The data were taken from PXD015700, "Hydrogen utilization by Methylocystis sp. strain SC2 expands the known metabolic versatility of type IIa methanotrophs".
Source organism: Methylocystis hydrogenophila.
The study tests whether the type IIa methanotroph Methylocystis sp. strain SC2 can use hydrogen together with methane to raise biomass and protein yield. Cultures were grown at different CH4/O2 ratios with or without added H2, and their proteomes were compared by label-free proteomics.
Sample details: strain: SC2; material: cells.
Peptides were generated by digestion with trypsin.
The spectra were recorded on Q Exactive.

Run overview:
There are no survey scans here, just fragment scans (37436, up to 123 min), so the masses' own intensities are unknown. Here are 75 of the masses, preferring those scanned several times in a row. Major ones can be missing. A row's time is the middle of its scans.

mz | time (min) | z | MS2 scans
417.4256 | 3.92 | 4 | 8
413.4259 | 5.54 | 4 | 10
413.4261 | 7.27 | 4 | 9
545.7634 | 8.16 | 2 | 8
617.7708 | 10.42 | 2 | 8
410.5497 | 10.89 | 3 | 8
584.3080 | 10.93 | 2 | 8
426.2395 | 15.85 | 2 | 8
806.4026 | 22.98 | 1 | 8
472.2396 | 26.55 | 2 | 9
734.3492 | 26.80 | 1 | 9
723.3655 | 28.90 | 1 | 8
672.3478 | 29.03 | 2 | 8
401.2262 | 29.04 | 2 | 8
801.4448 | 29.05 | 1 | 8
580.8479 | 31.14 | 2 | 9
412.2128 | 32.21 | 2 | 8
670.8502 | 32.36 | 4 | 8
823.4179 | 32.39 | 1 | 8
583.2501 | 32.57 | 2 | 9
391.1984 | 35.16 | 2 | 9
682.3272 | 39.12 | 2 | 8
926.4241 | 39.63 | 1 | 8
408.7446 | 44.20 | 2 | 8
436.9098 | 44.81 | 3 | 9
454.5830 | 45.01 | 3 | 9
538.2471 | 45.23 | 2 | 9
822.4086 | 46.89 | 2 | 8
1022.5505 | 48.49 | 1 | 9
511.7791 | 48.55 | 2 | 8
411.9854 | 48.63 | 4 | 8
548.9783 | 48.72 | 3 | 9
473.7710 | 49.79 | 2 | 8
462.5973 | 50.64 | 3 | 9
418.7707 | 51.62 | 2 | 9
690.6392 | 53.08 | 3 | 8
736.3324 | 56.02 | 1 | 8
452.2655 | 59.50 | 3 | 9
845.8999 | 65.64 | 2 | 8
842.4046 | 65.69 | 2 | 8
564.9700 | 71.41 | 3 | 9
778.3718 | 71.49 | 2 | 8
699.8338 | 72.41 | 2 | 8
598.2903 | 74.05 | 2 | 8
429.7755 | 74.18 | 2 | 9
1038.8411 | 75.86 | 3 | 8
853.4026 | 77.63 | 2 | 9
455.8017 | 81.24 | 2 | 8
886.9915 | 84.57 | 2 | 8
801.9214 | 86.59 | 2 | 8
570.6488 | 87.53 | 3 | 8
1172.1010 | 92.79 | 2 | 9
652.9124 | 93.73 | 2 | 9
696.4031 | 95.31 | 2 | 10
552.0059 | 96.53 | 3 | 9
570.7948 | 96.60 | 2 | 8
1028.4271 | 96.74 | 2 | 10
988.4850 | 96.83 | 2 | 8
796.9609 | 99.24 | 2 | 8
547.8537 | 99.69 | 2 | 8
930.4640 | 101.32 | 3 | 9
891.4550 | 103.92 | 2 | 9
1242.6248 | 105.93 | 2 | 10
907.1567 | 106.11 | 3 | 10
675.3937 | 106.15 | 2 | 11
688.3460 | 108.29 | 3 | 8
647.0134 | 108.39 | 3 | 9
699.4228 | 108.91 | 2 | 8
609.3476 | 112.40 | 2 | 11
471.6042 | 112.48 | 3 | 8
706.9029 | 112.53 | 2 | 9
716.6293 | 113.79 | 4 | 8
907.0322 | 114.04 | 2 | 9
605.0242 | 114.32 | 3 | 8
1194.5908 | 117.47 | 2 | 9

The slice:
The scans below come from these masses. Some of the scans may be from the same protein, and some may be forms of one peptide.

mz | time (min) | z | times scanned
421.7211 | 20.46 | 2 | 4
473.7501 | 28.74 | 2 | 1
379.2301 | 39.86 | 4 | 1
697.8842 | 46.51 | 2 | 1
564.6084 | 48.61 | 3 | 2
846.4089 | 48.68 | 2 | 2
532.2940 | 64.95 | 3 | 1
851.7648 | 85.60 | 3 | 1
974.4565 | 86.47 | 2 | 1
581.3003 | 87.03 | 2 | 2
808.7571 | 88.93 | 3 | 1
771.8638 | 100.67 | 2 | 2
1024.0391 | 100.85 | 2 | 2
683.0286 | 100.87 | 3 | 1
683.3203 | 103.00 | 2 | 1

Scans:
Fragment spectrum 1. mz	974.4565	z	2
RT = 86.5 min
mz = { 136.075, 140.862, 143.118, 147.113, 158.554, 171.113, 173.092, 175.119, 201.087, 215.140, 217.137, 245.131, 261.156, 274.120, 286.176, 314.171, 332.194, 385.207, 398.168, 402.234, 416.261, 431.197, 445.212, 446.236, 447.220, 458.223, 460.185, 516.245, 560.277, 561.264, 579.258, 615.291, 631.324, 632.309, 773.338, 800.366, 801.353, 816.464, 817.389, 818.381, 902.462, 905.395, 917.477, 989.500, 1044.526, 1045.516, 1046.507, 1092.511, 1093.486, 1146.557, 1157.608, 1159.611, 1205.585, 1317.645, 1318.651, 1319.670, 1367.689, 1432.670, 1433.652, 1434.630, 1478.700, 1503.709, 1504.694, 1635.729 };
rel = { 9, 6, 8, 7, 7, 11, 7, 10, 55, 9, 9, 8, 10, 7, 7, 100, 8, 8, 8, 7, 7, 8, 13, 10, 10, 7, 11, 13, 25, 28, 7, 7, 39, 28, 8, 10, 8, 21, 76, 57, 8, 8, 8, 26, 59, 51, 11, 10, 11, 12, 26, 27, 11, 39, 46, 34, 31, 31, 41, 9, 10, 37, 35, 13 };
Matched peaks:
314.171,b3
817.389,y7
1044.526,y10
201.087,b2
1318.651,y12 isotope
631.324,y6
1317.645,y12
1503.709,y14
1432.670,y13
1157.608,y11
560.277,y5
445.212,b4
516.245,b5
460.185,ADC(+57.02)L internal
261.156,y2
800.366,y7-NH3
446.236,y4
217.137,LM-CO internal
332.194,y3
245.131,LM internal
431.197,LMAD internal
286.176,a3
274.120,C(+57.02)L internal
173.092,a2
147.113,y1
Rank 1: AELMADC(+57.02)LAGVWANNANK
Estimated probability: 99%
Next best: none close

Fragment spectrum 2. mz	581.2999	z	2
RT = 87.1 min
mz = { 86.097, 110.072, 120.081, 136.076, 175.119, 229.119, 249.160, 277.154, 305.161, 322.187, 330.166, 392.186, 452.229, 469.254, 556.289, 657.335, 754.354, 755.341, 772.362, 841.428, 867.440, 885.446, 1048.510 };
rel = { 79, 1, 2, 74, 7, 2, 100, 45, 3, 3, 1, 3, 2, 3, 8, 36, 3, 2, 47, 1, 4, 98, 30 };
Matched peaks:
249.160,a2
885.446,y7
86.097,Imm-L/I
136.076,Imm-Y
772.362,y6
277.154,b2
657.335,y5
1048.510,y8
556.289,y4
175.119,y1
867.440,y7-H2O
469.254,y3
754.354,y6-H2O
305.161,y2-NH3
322.187,y2
229.119,LD internal
120.081,Imm-F
755.341,y6-NH3
452.229,y3-NH3
330.166,LDT internal
Rank 1: IYLDTSFFR
Estimated probability: 99%
Next best: none close

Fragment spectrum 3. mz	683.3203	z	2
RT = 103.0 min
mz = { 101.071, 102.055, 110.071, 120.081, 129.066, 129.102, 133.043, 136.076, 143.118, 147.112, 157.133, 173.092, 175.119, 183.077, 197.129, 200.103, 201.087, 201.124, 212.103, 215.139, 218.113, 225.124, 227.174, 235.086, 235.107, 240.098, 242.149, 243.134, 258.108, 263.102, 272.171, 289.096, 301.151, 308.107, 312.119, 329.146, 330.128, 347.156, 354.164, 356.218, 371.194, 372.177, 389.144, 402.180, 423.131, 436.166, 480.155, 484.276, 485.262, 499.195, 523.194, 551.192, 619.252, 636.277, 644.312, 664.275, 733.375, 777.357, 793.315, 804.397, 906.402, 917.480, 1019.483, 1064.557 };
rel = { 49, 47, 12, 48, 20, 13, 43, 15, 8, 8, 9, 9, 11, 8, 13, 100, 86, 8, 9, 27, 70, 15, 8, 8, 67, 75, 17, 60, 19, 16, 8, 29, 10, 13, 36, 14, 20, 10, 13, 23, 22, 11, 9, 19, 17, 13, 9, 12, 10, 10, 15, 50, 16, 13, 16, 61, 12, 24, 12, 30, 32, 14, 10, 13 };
Matched peaks:
200.103,y2-H2O
201.087,y2-NH3
218.113,y2
235.107,a2
664.275,b6
551.192,b5
101.071,Imm-Q
120.081,Imm-F
102.055,Imm-E
133.043,Imm-C(cam)
906.402,b8
289.096,C(+57.02)GA internal
777.357,b7
356.218,LIE internal
371.194,LEQ internal
330.128,y3-NH3
402.180,C(+57.02)GAL internal
423.131,b3
242.149,GAL internal
263.102,b2
523.194,a5
329.146,y3-H2O
354.164,ELE-H2O internal
636.277,a6
436.166,FC(+57.02)GA internal
372.177,ELE internal
347.156,y3
1019.483,b9
485.262,IELE internal
480.155,b4
Rank 1: DFC(+57.02)GALIELEQA
Estimated probability: 99%
Next best: none close

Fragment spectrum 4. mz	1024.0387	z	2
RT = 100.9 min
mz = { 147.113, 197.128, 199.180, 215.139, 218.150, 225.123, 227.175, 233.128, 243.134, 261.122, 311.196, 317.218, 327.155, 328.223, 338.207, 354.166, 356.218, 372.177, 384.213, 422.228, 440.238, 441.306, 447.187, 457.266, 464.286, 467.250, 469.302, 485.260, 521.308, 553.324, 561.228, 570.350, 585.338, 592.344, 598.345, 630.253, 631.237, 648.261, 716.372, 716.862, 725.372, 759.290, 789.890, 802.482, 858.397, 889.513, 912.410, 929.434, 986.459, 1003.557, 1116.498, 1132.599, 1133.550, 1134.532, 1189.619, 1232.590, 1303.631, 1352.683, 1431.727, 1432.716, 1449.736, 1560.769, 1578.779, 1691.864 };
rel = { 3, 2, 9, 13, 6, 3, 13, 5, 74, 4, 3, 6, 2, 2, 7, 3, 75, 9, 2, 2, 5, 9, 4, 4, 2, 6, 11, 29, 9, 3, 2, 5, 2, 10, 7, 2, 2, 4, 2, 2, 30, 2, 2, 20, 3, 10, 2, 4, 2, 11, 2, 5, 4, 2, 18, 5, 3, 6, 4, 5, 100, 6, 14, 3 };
Matched peaks:
1449.736,y14
356.218,b3
243.134,b2
725.372,y14++
485.260,ELLE internal
802.482,y8
1189.619,y12
1578.779,y15
215.139,a2
227.175,LL internal
469.302,b4
1003.557,y10
592.344,y6
889.513,y9
521.308,y5
199.180,LL-CO internal
441.306,a4
598.345,b5
338.207,b3-H2O
1352.683,y13
218.150,y2
317.218,y3
1560.769,y15-H2O
1432.716,y14-NH3
1132.599,y11
233.128,PY-CO internal
570.350,a5
447.187,EPYG internal
648.261,PYGENS internal
1431.727,y14-H2O
261.122,PY internal
1691.864,y16
147.113,y1
225.123,b2-H2O
716.862,y14-NH3++
464.286,y4
328.223,a3
561.228,PYGEN internal
789.890,y15++
585.338,PIAGFV internal
716.372,y14-H2O++
Rank 1: IELLEPYGENSPIAGFVAK
Estimated probability: 99%
Next best: none close

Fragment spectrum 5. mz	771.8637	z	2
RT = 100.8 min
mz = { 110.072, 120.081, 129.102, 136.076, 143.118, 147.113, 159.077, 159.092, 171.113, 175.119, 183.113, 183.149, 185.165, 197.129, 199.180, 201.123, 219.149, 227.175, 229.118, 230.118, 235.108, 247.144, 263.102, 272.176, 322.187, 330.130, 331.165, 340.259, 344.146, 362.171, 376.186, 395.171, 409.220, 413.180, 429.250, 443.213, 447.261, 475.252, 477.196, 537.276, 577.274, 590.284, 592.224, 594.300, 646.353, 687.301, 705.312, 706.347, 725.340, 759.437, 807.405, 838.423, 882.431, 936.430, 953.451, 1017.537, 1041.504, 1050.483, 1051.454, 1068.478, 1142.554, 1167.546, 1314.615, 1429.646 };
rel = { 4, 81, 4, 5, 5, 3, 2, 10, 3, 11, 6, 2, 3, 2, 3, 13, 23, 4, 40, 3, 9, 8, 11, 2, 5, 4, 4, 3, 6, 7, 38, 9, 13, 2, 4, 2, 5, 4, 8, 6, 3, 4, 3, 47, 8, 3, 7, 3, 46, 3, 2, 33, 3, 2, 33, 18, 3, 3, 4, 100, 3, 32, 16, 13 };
Matched peaks:
1068.478,y9
120.081,Imm-F
594.300,y5
725.340,y6
229.118,b2
376.186,b3
838.423,y7
953.451,y8
1167.546,y10
219.149,FV-CO internal
1314.615,y11
1429.646,y12
201.123,a2
409.220,y3
175.119,y1
263.102,DF internal
235.108,SF internal
247.144,FV internal
477.196,DFVD internal
362.171,DFV internal
705.312,b6
344.146,DDL internal
537.276,y4
447.261,a4
322.187,y2
330.130,VDD internal
475.252,b4
1051.454,y9-NH3
590.284,b5
687.301,b6-H2O
577.274,y5-NH3
443.213,VDDL internal
936.430,y8-NH3
Rank 1: IDFVDDLMGQSFR
Estimated probability: 99%
Next best: none close

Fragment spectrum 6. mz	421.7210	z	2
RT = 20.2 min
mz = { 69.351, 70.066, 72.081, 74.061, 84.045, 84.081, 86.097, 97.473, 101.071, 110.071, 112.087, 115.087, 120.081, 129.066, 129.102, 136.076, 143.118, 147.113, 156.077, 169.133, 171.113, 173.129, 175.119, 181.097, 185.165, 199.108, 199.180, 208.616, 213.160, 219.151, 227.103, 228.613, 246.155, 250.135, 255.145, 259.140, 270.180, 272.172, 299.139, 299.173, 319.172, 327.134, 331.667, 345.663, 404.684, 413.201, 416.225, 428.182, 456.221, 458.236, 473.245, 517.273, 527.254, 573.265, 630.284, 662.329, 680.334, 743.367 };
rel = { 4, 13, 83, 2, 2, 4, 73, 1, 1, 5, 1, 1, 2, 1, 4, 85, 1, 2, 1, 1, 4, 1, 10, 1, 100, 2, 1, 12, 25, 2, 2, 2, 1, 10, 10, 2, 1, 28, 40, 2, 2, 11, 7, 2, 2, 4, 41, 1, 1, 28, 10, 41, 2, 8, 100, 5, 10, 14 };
Matched peaks:
185.165,a2
630.284,y6
72.081,Imm-V
86.097,Imm-L/I
458.236,y4
272.172,y2
213.160,b2
743.367,y7
70.066,Imm-P
255.145,y2-NH3
175.119,y1
573.265,y5
171.113,LG internal
199.108,EP-CO internal
84.045,Imm-E-H2O
227.103,EP internal
143.118,LG-CO internal
270.180,b3
112.087,Imm-R-NH3
Rank 1: VLGDGEPR
Estimated probability: 99%
Next best: none close
Probable second peptide in the scan: YYTPSGR [z=2] - y3 319.172, b2 327.134, y4 416.225, b3 428.182, y5 517.273, y6 680.334

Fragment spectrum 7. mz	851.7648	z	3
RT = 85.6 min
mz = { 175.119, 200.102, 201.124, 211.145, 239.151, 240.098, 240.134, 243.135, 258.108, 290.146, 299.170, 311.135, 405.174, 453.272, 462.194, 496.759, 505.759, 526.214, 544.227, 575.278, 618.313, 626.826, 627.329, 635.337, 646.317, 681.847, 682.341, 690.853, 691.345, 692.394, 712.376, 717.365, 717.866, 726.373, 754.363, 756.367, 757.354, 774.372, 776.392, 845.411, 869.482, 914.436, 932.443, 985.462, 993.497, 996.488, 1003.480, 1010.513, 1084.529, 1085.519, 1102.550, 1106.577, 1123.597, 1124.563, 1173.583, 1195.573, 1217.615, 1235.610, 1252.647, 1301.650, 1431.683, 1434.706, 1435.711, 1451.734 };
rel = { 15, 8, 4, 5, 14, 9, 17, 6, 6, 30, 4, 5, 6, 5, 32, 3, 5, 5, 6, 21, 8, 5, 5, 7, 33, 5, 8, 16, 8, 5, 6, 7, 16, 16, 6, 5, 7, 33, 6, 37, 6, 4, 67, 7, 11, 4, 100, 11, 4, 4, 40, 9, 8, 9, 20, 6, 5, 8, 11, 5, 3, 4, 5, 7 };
Matched peaks:
1003.480,y10
932.443,y9
1102.550,y11
845.411,y8
774.372,y7
646.317,y6
462.194,y4
290.146,y2
575.278,y5
1173.583,y12
240.134,b2-NH3
717.866,b13-NH3++
726.373,b13++
690.853,b12++
175.119,y1
239.151,b2-H2O
1252.647,b11
1010.513,b9
993.497,b9-NH3
1106.577,b10-NH3
240.098,EQ-H2O internal
618.313,b11-NH3++
200.102,QA internal
682.341,b12-NH3++
1123.597,b10
1235.610,b11-NH3
1451.734,b13
717.365,b13-H2O++
757.354,y7-NH3
985.462,y10-H2O
258.108,EQ internal
405.174,y3
243.135,LE internal
627.329,b11++ isotope
626.826,b11++
505.759,b9++
1301.650,y13
1435.711,b13-NH3 isotope
681.847,b12-H2O++
453.272,PILE internal
692.394,b6-NH3
211.145,PI internal
756.367,y7-H2O
1084.529,y11-H2O
1434.706,b13-NH3
1085.519,y11-NH3
299.170,QAV internal
914.436,y9-H2O
496.759,b9-H2O++
Rank 1: QKPILEEGDIEQAVASAQAIGDDR
Estimated probability: 99%
Next best: none close

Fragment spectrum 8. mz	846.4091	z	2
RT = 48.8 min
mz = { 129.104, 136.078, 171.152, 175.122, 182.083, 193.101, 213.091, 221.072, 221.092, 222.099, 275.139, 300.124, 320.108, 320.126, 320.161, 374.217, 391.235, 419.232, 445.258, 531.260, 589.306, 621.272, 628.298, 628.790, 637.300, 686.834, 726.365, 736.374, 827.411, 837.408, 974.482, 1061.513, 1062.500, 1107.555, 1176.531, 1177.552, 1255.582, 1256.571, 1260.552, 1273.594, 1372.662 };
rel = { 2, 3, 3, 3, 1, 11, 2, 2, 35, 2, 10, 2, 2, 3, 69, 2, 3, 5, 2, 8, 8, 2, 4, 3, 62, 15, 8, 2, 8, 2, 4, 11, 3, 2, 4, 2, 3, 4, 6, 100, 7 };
Matched peaks:
1273.594,y12
320.161,b3
637.300,y12++
221.092,b2
686.834,y13++
1061.513,y10
589.306,y6
531.260,y10++
726.365,y7
827.411,y8
1372.662,y13
419.232,b4
1176.531,y11
1256.571,y12-NH3
974.482,y9
628.298,y12-H2O++
1255.582,y12-H2O
391.235,a4
628.790,y12-NH3++
136.078,Imm-Y
374.217,y3
736.374,y14++
837.408,parent-H2O++
Rank 1: GYVVPDSFTHGSAAQR
Estimated probability: 99%
Next best: none close

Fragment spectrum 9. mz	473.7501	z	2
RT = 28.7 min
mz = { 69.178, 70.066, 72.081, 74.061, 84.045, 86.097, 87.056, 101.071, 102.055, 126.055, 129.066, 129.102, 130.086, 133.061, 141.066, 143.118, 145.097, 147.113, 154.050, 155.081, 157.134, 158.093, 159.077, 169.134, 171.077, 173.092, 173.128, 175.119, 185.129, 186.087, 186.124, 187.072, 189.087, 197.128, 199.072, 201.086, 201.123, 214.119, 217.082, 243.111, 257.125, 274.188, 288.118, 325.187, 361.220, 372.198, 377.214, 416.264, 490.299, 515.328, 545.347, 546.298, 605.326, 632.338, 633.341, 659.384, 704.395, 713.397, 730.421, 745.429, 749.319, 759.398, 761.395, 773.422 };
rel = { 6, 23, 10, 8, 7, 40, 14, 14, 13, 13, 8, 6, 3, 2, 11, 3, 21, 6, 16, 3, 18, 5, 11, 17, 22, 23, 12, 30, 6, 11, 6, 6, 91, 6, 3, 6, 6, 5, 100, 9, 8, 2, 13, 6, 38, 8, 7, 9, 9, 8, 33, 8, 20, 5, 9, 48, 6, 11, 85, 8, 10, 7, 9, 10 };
Matched peaks:
217.082,b2
189.087,a2
730.421,y7
659.384,y6
86.097,Imm-L/I
361.220,y3
175.119,y1
173.092,EA-CO internal
157.134,AL-CO internal
87.056,Imm-N
288.118,b3
102.055,Imm-E
173.128,LS-CO internal
186.087,AN internal
713.397,y7-NH3
72.081,Imm-V
257.125,ANA internal
84.045,Imm-E-H2O
201.086,EA internal
201.123,LS internal
185.129,AL internal
158.093,y1-NH3
199.072,b2-H2O
274.188,y2
Rank 1: SEANALSVR
Estimated probability: 99%
Next best: none close

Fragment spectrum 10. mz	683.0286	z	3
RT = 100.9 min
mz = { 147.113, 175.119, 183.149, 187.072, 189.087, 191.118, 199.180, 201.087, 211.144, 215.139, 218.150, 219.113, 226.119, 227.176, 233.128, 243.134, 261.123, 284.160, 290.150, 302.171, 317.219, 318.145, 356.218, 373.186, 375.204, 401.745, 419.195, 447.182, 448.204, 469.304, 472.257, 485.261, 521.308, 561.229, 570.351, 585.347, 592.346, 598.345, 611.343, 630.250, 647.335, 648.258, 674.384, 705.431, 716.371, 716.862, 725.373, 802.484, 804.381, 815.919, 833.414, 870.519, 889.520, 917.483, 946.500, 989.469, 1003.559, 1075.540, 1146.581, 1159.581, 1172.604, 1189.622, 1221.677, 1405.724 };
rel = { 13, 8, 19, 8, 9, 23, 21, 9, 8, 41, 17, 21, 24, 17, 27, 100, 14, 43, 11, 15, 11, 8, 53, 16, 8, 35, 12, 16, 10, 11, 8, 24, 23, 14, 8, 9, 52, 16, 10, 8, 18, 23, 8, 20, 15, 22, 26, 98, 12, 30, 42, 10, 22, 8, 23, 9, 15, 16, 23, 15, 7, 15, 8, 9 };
The same neutral mass as scan 4, in a different charge state and at about the same time. Recurring here: scan 4's y3, y5, y6, y8, y9, y10, y12 and y14++.
Matched peaks:
243.134,b2
802.484,y8
356.218,b3
592.346,y6
215.139,a2
401.745,y8++
233.128,PY-CO internal
725.373,y14++
485.261,ELLE internal
521.308,y5
889.520,y9
716.862,y14-NH3++
199.180,LL-CO internal
705.431,y7
183.149,PI-CO internal
218.150,y2
227.176,LL internal
598.345,b5
716.371,y14-H2O++
1189.622,y12
1003.559,y10
561.229,PYGEN internal
261.123,PY internal
147.113,y1
317.219,y3
469.304,b4
211.144,PI internal
375.204,AGFV internal
187.072,GE internal
318.145,PYG internal
570.351,a5
1172.604,y12-NH3
Rank 1: IELLEPYGENSPIAGFVAK
Estimated probability: 99%
Next best: none close

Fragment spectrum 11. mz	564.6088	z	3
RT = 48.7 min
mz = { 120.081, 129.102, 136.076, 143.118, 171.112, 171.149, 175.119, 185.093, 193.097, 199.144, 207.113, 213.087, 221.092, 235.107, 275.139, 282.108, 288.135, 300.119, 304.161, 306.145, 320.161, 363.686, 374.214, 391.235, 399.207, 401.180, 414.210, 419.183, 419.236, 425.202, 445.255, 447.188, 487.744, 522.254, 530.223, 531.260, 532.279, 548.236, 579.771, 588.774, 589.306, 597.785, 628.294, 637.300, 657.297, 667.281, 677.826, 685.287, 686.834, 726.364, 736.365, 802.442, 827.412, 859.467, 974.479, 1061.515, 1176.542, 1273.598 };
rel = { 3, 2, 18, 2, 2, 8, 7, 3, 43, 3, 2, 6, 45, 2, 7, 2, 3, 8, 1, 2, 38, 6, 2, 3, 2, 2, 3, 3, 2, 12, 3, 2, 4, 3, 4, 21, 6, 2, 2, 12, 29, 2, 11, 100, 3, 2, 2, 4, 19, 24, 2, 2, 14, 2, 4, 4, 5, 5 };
Same neutral mass as scan 8, at another charge and at about the same time. Shared peaks include that scan's y9, y10, y10++, y11, y12, y12++, y13++ and y14++.
Matched peaks:
637.300,y12++
221.092,b2
193.097,a2
320.161,b3
589.306,y6
726.364,y7
531.260,y10++
686.834,y13++
136.076,Imm-Y
827.412,y8
588.774,y11++
628.294,y12-H2O++
300.119,PDS internal
171.149,VV-CO internal
175.119,y1
363.686,y7++
213.087,PD internal
532.279,y5
1176.542,y11
1273.598,y12
1061.515,y10
974.479,y9
487.744,y9++
414.210,y8++
120.081,Imm-F
445.255,y4
199.144,VV internal
185.093,PD-CO internal
522.254,y10-H2O++
447.188,PDSF internal
548.236,PDSFT internal
579.771,y11-H2O++
677.826,y13-H2O++
736.365,y14++
374.214,y3
282.108,PDS-H2O internal
235.107,SF internal
207.113,SF-CO internal
Rank 1: GYVVPDSFTHGSAAQR
Estimated probability: 99%
Next best: none close

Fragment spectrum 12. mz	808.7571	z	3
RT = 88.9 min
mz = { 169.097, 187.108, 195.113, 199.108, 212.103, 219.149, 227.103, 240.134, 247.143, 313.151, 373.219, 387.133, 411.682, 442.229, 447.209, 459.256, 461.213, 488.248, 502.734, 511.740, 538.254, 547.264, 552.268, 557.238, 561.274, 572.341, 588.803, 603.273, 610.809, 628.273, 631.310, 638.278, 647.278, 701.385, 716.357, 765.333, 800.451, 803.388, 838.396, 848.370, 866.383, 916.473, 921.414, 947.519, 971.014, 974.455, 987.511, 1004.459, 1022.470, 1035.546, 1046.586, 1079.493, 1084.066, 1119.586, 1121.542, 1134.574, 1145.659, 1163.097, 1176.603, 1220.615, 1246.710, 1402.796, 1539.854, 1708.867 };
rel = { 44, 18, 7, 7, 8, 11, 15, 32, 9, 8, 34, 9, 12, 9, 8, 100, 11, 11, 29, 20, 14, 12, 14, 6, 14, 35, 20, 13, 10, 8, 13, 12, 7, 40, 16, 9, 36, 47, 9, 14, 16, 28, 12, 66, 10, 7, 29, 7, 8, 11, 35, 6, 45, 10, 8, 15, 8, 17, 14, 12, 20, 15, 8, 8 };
Matched peaks:
459.256,y4
947.519,y8
169.097,b2-H2O
701.385,y6
800.451,y7
1046.586,y9
572.341,y5
240.134,b3-H2O
1246.710,y11
187.108,b2
1402.796,y13
442.229,y4-NH3
1145.659,y10
1539.854,y14
313.151,PNT internal
Rank 1: VSAAESLPEHGVTVVFVELPNTK isolated at M+1
Estimated probability: 90%
Next best: none close

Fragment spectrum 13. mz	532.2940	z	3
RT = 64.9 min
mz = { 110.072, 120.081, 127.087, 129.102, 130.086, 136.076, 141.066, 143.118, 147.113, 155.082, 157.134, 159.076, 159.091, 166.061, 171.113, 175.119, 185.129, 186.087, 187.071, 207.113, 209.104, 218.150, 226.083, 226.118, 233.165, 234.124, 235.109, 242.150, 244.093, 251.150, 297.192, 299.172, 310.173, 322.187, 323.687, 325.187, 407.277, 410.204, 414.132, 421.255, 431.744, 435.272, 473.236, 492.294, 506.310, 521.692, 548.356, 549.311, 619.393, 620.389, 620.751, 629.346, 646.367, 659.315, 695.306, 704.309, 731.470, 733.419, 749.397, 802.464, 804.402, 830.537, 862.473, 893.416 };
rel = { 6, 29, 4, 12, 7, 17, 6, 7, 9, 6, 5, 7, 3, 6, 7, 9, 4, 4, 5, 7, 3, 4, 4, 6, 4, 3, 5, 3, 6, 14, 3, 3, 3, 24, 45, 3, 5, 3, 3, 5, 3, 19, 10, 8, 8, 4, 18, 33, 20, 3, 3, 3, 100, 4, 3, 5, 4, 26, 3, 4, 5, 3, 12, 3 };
Matched peaks:
646.367,y6
323.687,y6++
549.311,y5
120.081,Imm-F
322.187,b3
619.393,b6
435.272,b4
548.356,b5
251.150,b2
862.473,b8
175.119,y1
492.294,y4
171.113,AV internal
143.118,AV-CO internal
244.093,NE internal
155.082,PG internal
226.118,PGA internal
110.072,Imm-H
421.255,y3
407.277,a4
157.134,AI-CO internal
226.083,NE-H2O internal
185.129,AI internal
186.087,AN internal
127.087,PG-CO internal
325.187,PGAV internal
629.346,y6-NH3
299.172,LAN internal
209.104,HA internal
431.744,b8++
Rank 1: IHAILANESPGAVFR
Estimated probability: 99%
Next best: none close

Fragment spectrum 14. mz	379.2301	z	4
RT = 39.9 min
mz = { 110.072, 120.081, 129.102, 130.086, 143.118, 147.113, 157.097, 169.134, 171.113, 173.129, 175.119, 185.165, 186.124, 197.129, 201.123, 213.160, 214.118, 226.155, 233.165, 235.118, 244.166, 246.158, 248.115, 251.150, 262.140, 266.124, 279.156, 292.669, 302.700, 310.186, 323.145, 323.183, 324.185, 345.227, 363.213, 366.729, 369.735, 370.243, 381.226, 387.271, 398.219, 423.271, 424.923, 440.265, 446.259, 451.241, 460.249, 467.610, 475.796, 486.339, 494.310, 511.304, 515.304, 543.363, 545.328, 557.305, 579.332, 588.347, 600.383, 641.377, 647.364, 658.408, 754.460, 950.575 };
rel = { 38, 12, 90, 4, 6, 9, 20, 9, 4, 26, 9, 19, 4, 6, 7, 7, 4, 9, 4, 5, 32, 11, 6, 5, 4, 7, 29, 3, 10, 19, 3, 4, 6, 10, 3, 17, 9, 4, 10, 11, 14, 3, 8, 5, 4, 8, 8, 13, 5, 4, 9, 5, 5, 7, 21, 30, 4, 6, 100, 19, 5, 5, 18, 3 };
Matched peaks:
129.102,y1-H2O
110.072,Imm-H
244.166,y2
641.377,y5
754.460,y6
398.219,FLH internal
467.610,y13+++
120.081,Imm-F
381.226,y3
147.113,y1
226.155,y2-H2O
494.310,y4
424.923,y11+++
266.124,GAH internal
143.118,a2
511.304,LFLH internal
475.796,y8++
171.113,b2
323.183,HGK internal
130.086,y1-NH3
950.575,y8
323.145,GAHG internal
363.213,y3-H2O
Rank 1: IGAHGKPVLFLHPK
Estimated probability: 99%
Next best: none close
Probable second peptide in the scan: GVGGVVLR [z=2] - b2 157.097, y1 175.119, b3 214.118, y3 387.271, y4 486.339, y5 543.363, y6 600.383

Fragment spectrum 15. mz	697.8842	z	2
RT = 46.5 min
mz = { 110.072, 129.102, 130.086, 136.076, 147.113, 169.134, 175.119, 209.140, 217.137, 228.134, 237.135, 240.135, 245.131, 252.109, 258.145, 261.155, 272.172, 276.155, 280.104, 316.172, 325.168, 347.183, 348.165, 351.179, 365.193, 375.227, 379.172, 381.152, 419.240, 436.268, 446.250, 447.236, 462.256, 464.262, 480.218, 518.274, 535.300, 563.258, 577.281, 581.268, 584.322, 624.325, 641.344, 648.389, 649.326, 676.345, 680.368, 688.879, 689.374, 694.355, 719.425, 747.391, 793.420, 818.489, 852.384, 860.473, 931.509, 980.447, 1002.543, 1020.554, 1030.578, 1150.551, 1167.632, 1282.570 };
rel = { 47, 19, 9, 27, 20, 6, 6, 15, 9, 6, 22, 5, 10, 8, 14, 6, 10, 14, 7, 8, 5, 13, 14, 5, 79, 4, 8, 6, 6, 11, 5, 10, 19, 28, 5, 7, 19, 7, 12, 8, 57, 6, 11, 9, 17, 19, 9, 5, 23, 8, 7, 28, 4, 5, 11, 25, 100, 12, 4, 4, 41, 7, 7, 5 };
Matched peaks:
931.509,y9
365.193,b3
584.322,y11++
110.072,Imm-H
1030.578,y10
464.262,b4
747.391,y7
860.473,y8
689.374,parent-NH3++
237.135,HV internal
147.113,y1
535.300,b5
129.102,y1-H2O
462.256,y4
676.345,y6
209.140,HV-CO internal
276.155,y2
348.165,b3-NH3
258.145,y2-H2O
347.183,b3-H2O
577.281,y5
641.344,y12++
436.268,a4
447.236,b4-NH3
130.086,y1-NH3
648.389,b6
252.109,NH internal
1167.632,y11
719.425,b7
518.274,b5-NH3
228.134,b2
688.879,parent-H2O++
351.179,NHV internal
818.489,b8
446.250,b4-H2O
1020.554,b10
375.227,y3
1002.543,b10-H2O
Rank 1: LNHVAIAVDSVEK
Estimated probability: 99%
Next best: none close

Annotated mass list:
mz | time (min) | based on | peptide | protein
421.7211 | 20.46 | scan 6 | VLGDGEPR | mce
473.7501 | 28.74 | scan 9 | SEANALSVR | Metalloprotease (A0ABX6EIW4)
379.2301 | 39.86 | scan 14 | IGAHGKPVLFLHPK | mce
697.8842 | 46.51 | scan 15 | LNHVAIAVDSVEK | mce
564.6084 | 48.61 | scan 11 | GYVVPDSFTHGSAAQR | Metalloprotease (A0ABX6EIW4)
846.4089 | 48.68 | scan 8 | GYVVPDSFTHGSAAQR | Metalloprotease (A0ABX6EIW4)
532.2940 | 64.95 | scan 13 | IHAILANESPGAVFR | Iron-sulfur cluster assembly accessory protein (A0ABX6EFN7)
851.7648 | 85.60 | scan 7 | QKPILEEGDIEQAVASAQAIGDDR | Metalloprotease (A0ABX6EIW4)
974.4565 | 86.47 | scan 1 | AELMADC(+57.02)LAGVWANNANK | Metalloprotease (A0ABX6EIW4)
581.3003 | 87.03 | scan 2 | IYLDTSFFR | Metalloprotease (A0ABX6EIW4)
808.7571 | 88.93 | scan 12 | VSAAESLPEHGVTVVFVELPNTK isolated at M+1 | a variant or close relative of mce
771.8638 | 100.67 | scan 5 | IDFVDDLMGQSFR | Iron-sulfur cluster assembly accessory protein (A0ABX6EFN7)
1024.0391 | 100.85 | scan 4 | IELLEPYGENSPIAGFVAK | mce
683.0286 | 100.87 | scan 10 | IELLEPYGENSPIAGFVAK | mce
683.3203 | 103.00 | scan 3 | DFC(+57.02)GALIELEQA | mce

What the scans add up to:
- Scans 1, 2, 7, 8, 9 and 11: 5 peptides of Metalloprotease (F7D13_11960, A0ABX6EIW4, Methylocystis rosea). These scans cover residues 150-158, 205-255 and 262-277 of its 298 residues.
- Scans 3, 4, 6, 10, 12, 14 and 15: 6 peptides of Methylmalonyl-CoA epimerase (mce, A0ABX6EIK7, Methylocystis rosea) or of its close relatives.
- Scans 5 and 13: 2 peptides of Iron-sulfur cluster assembly accessory protein (F7D13_01280, A0ABX6EFN7, Methylocystis rosea). These scans cover residues 18-32 and 82-94 of its 112 residues.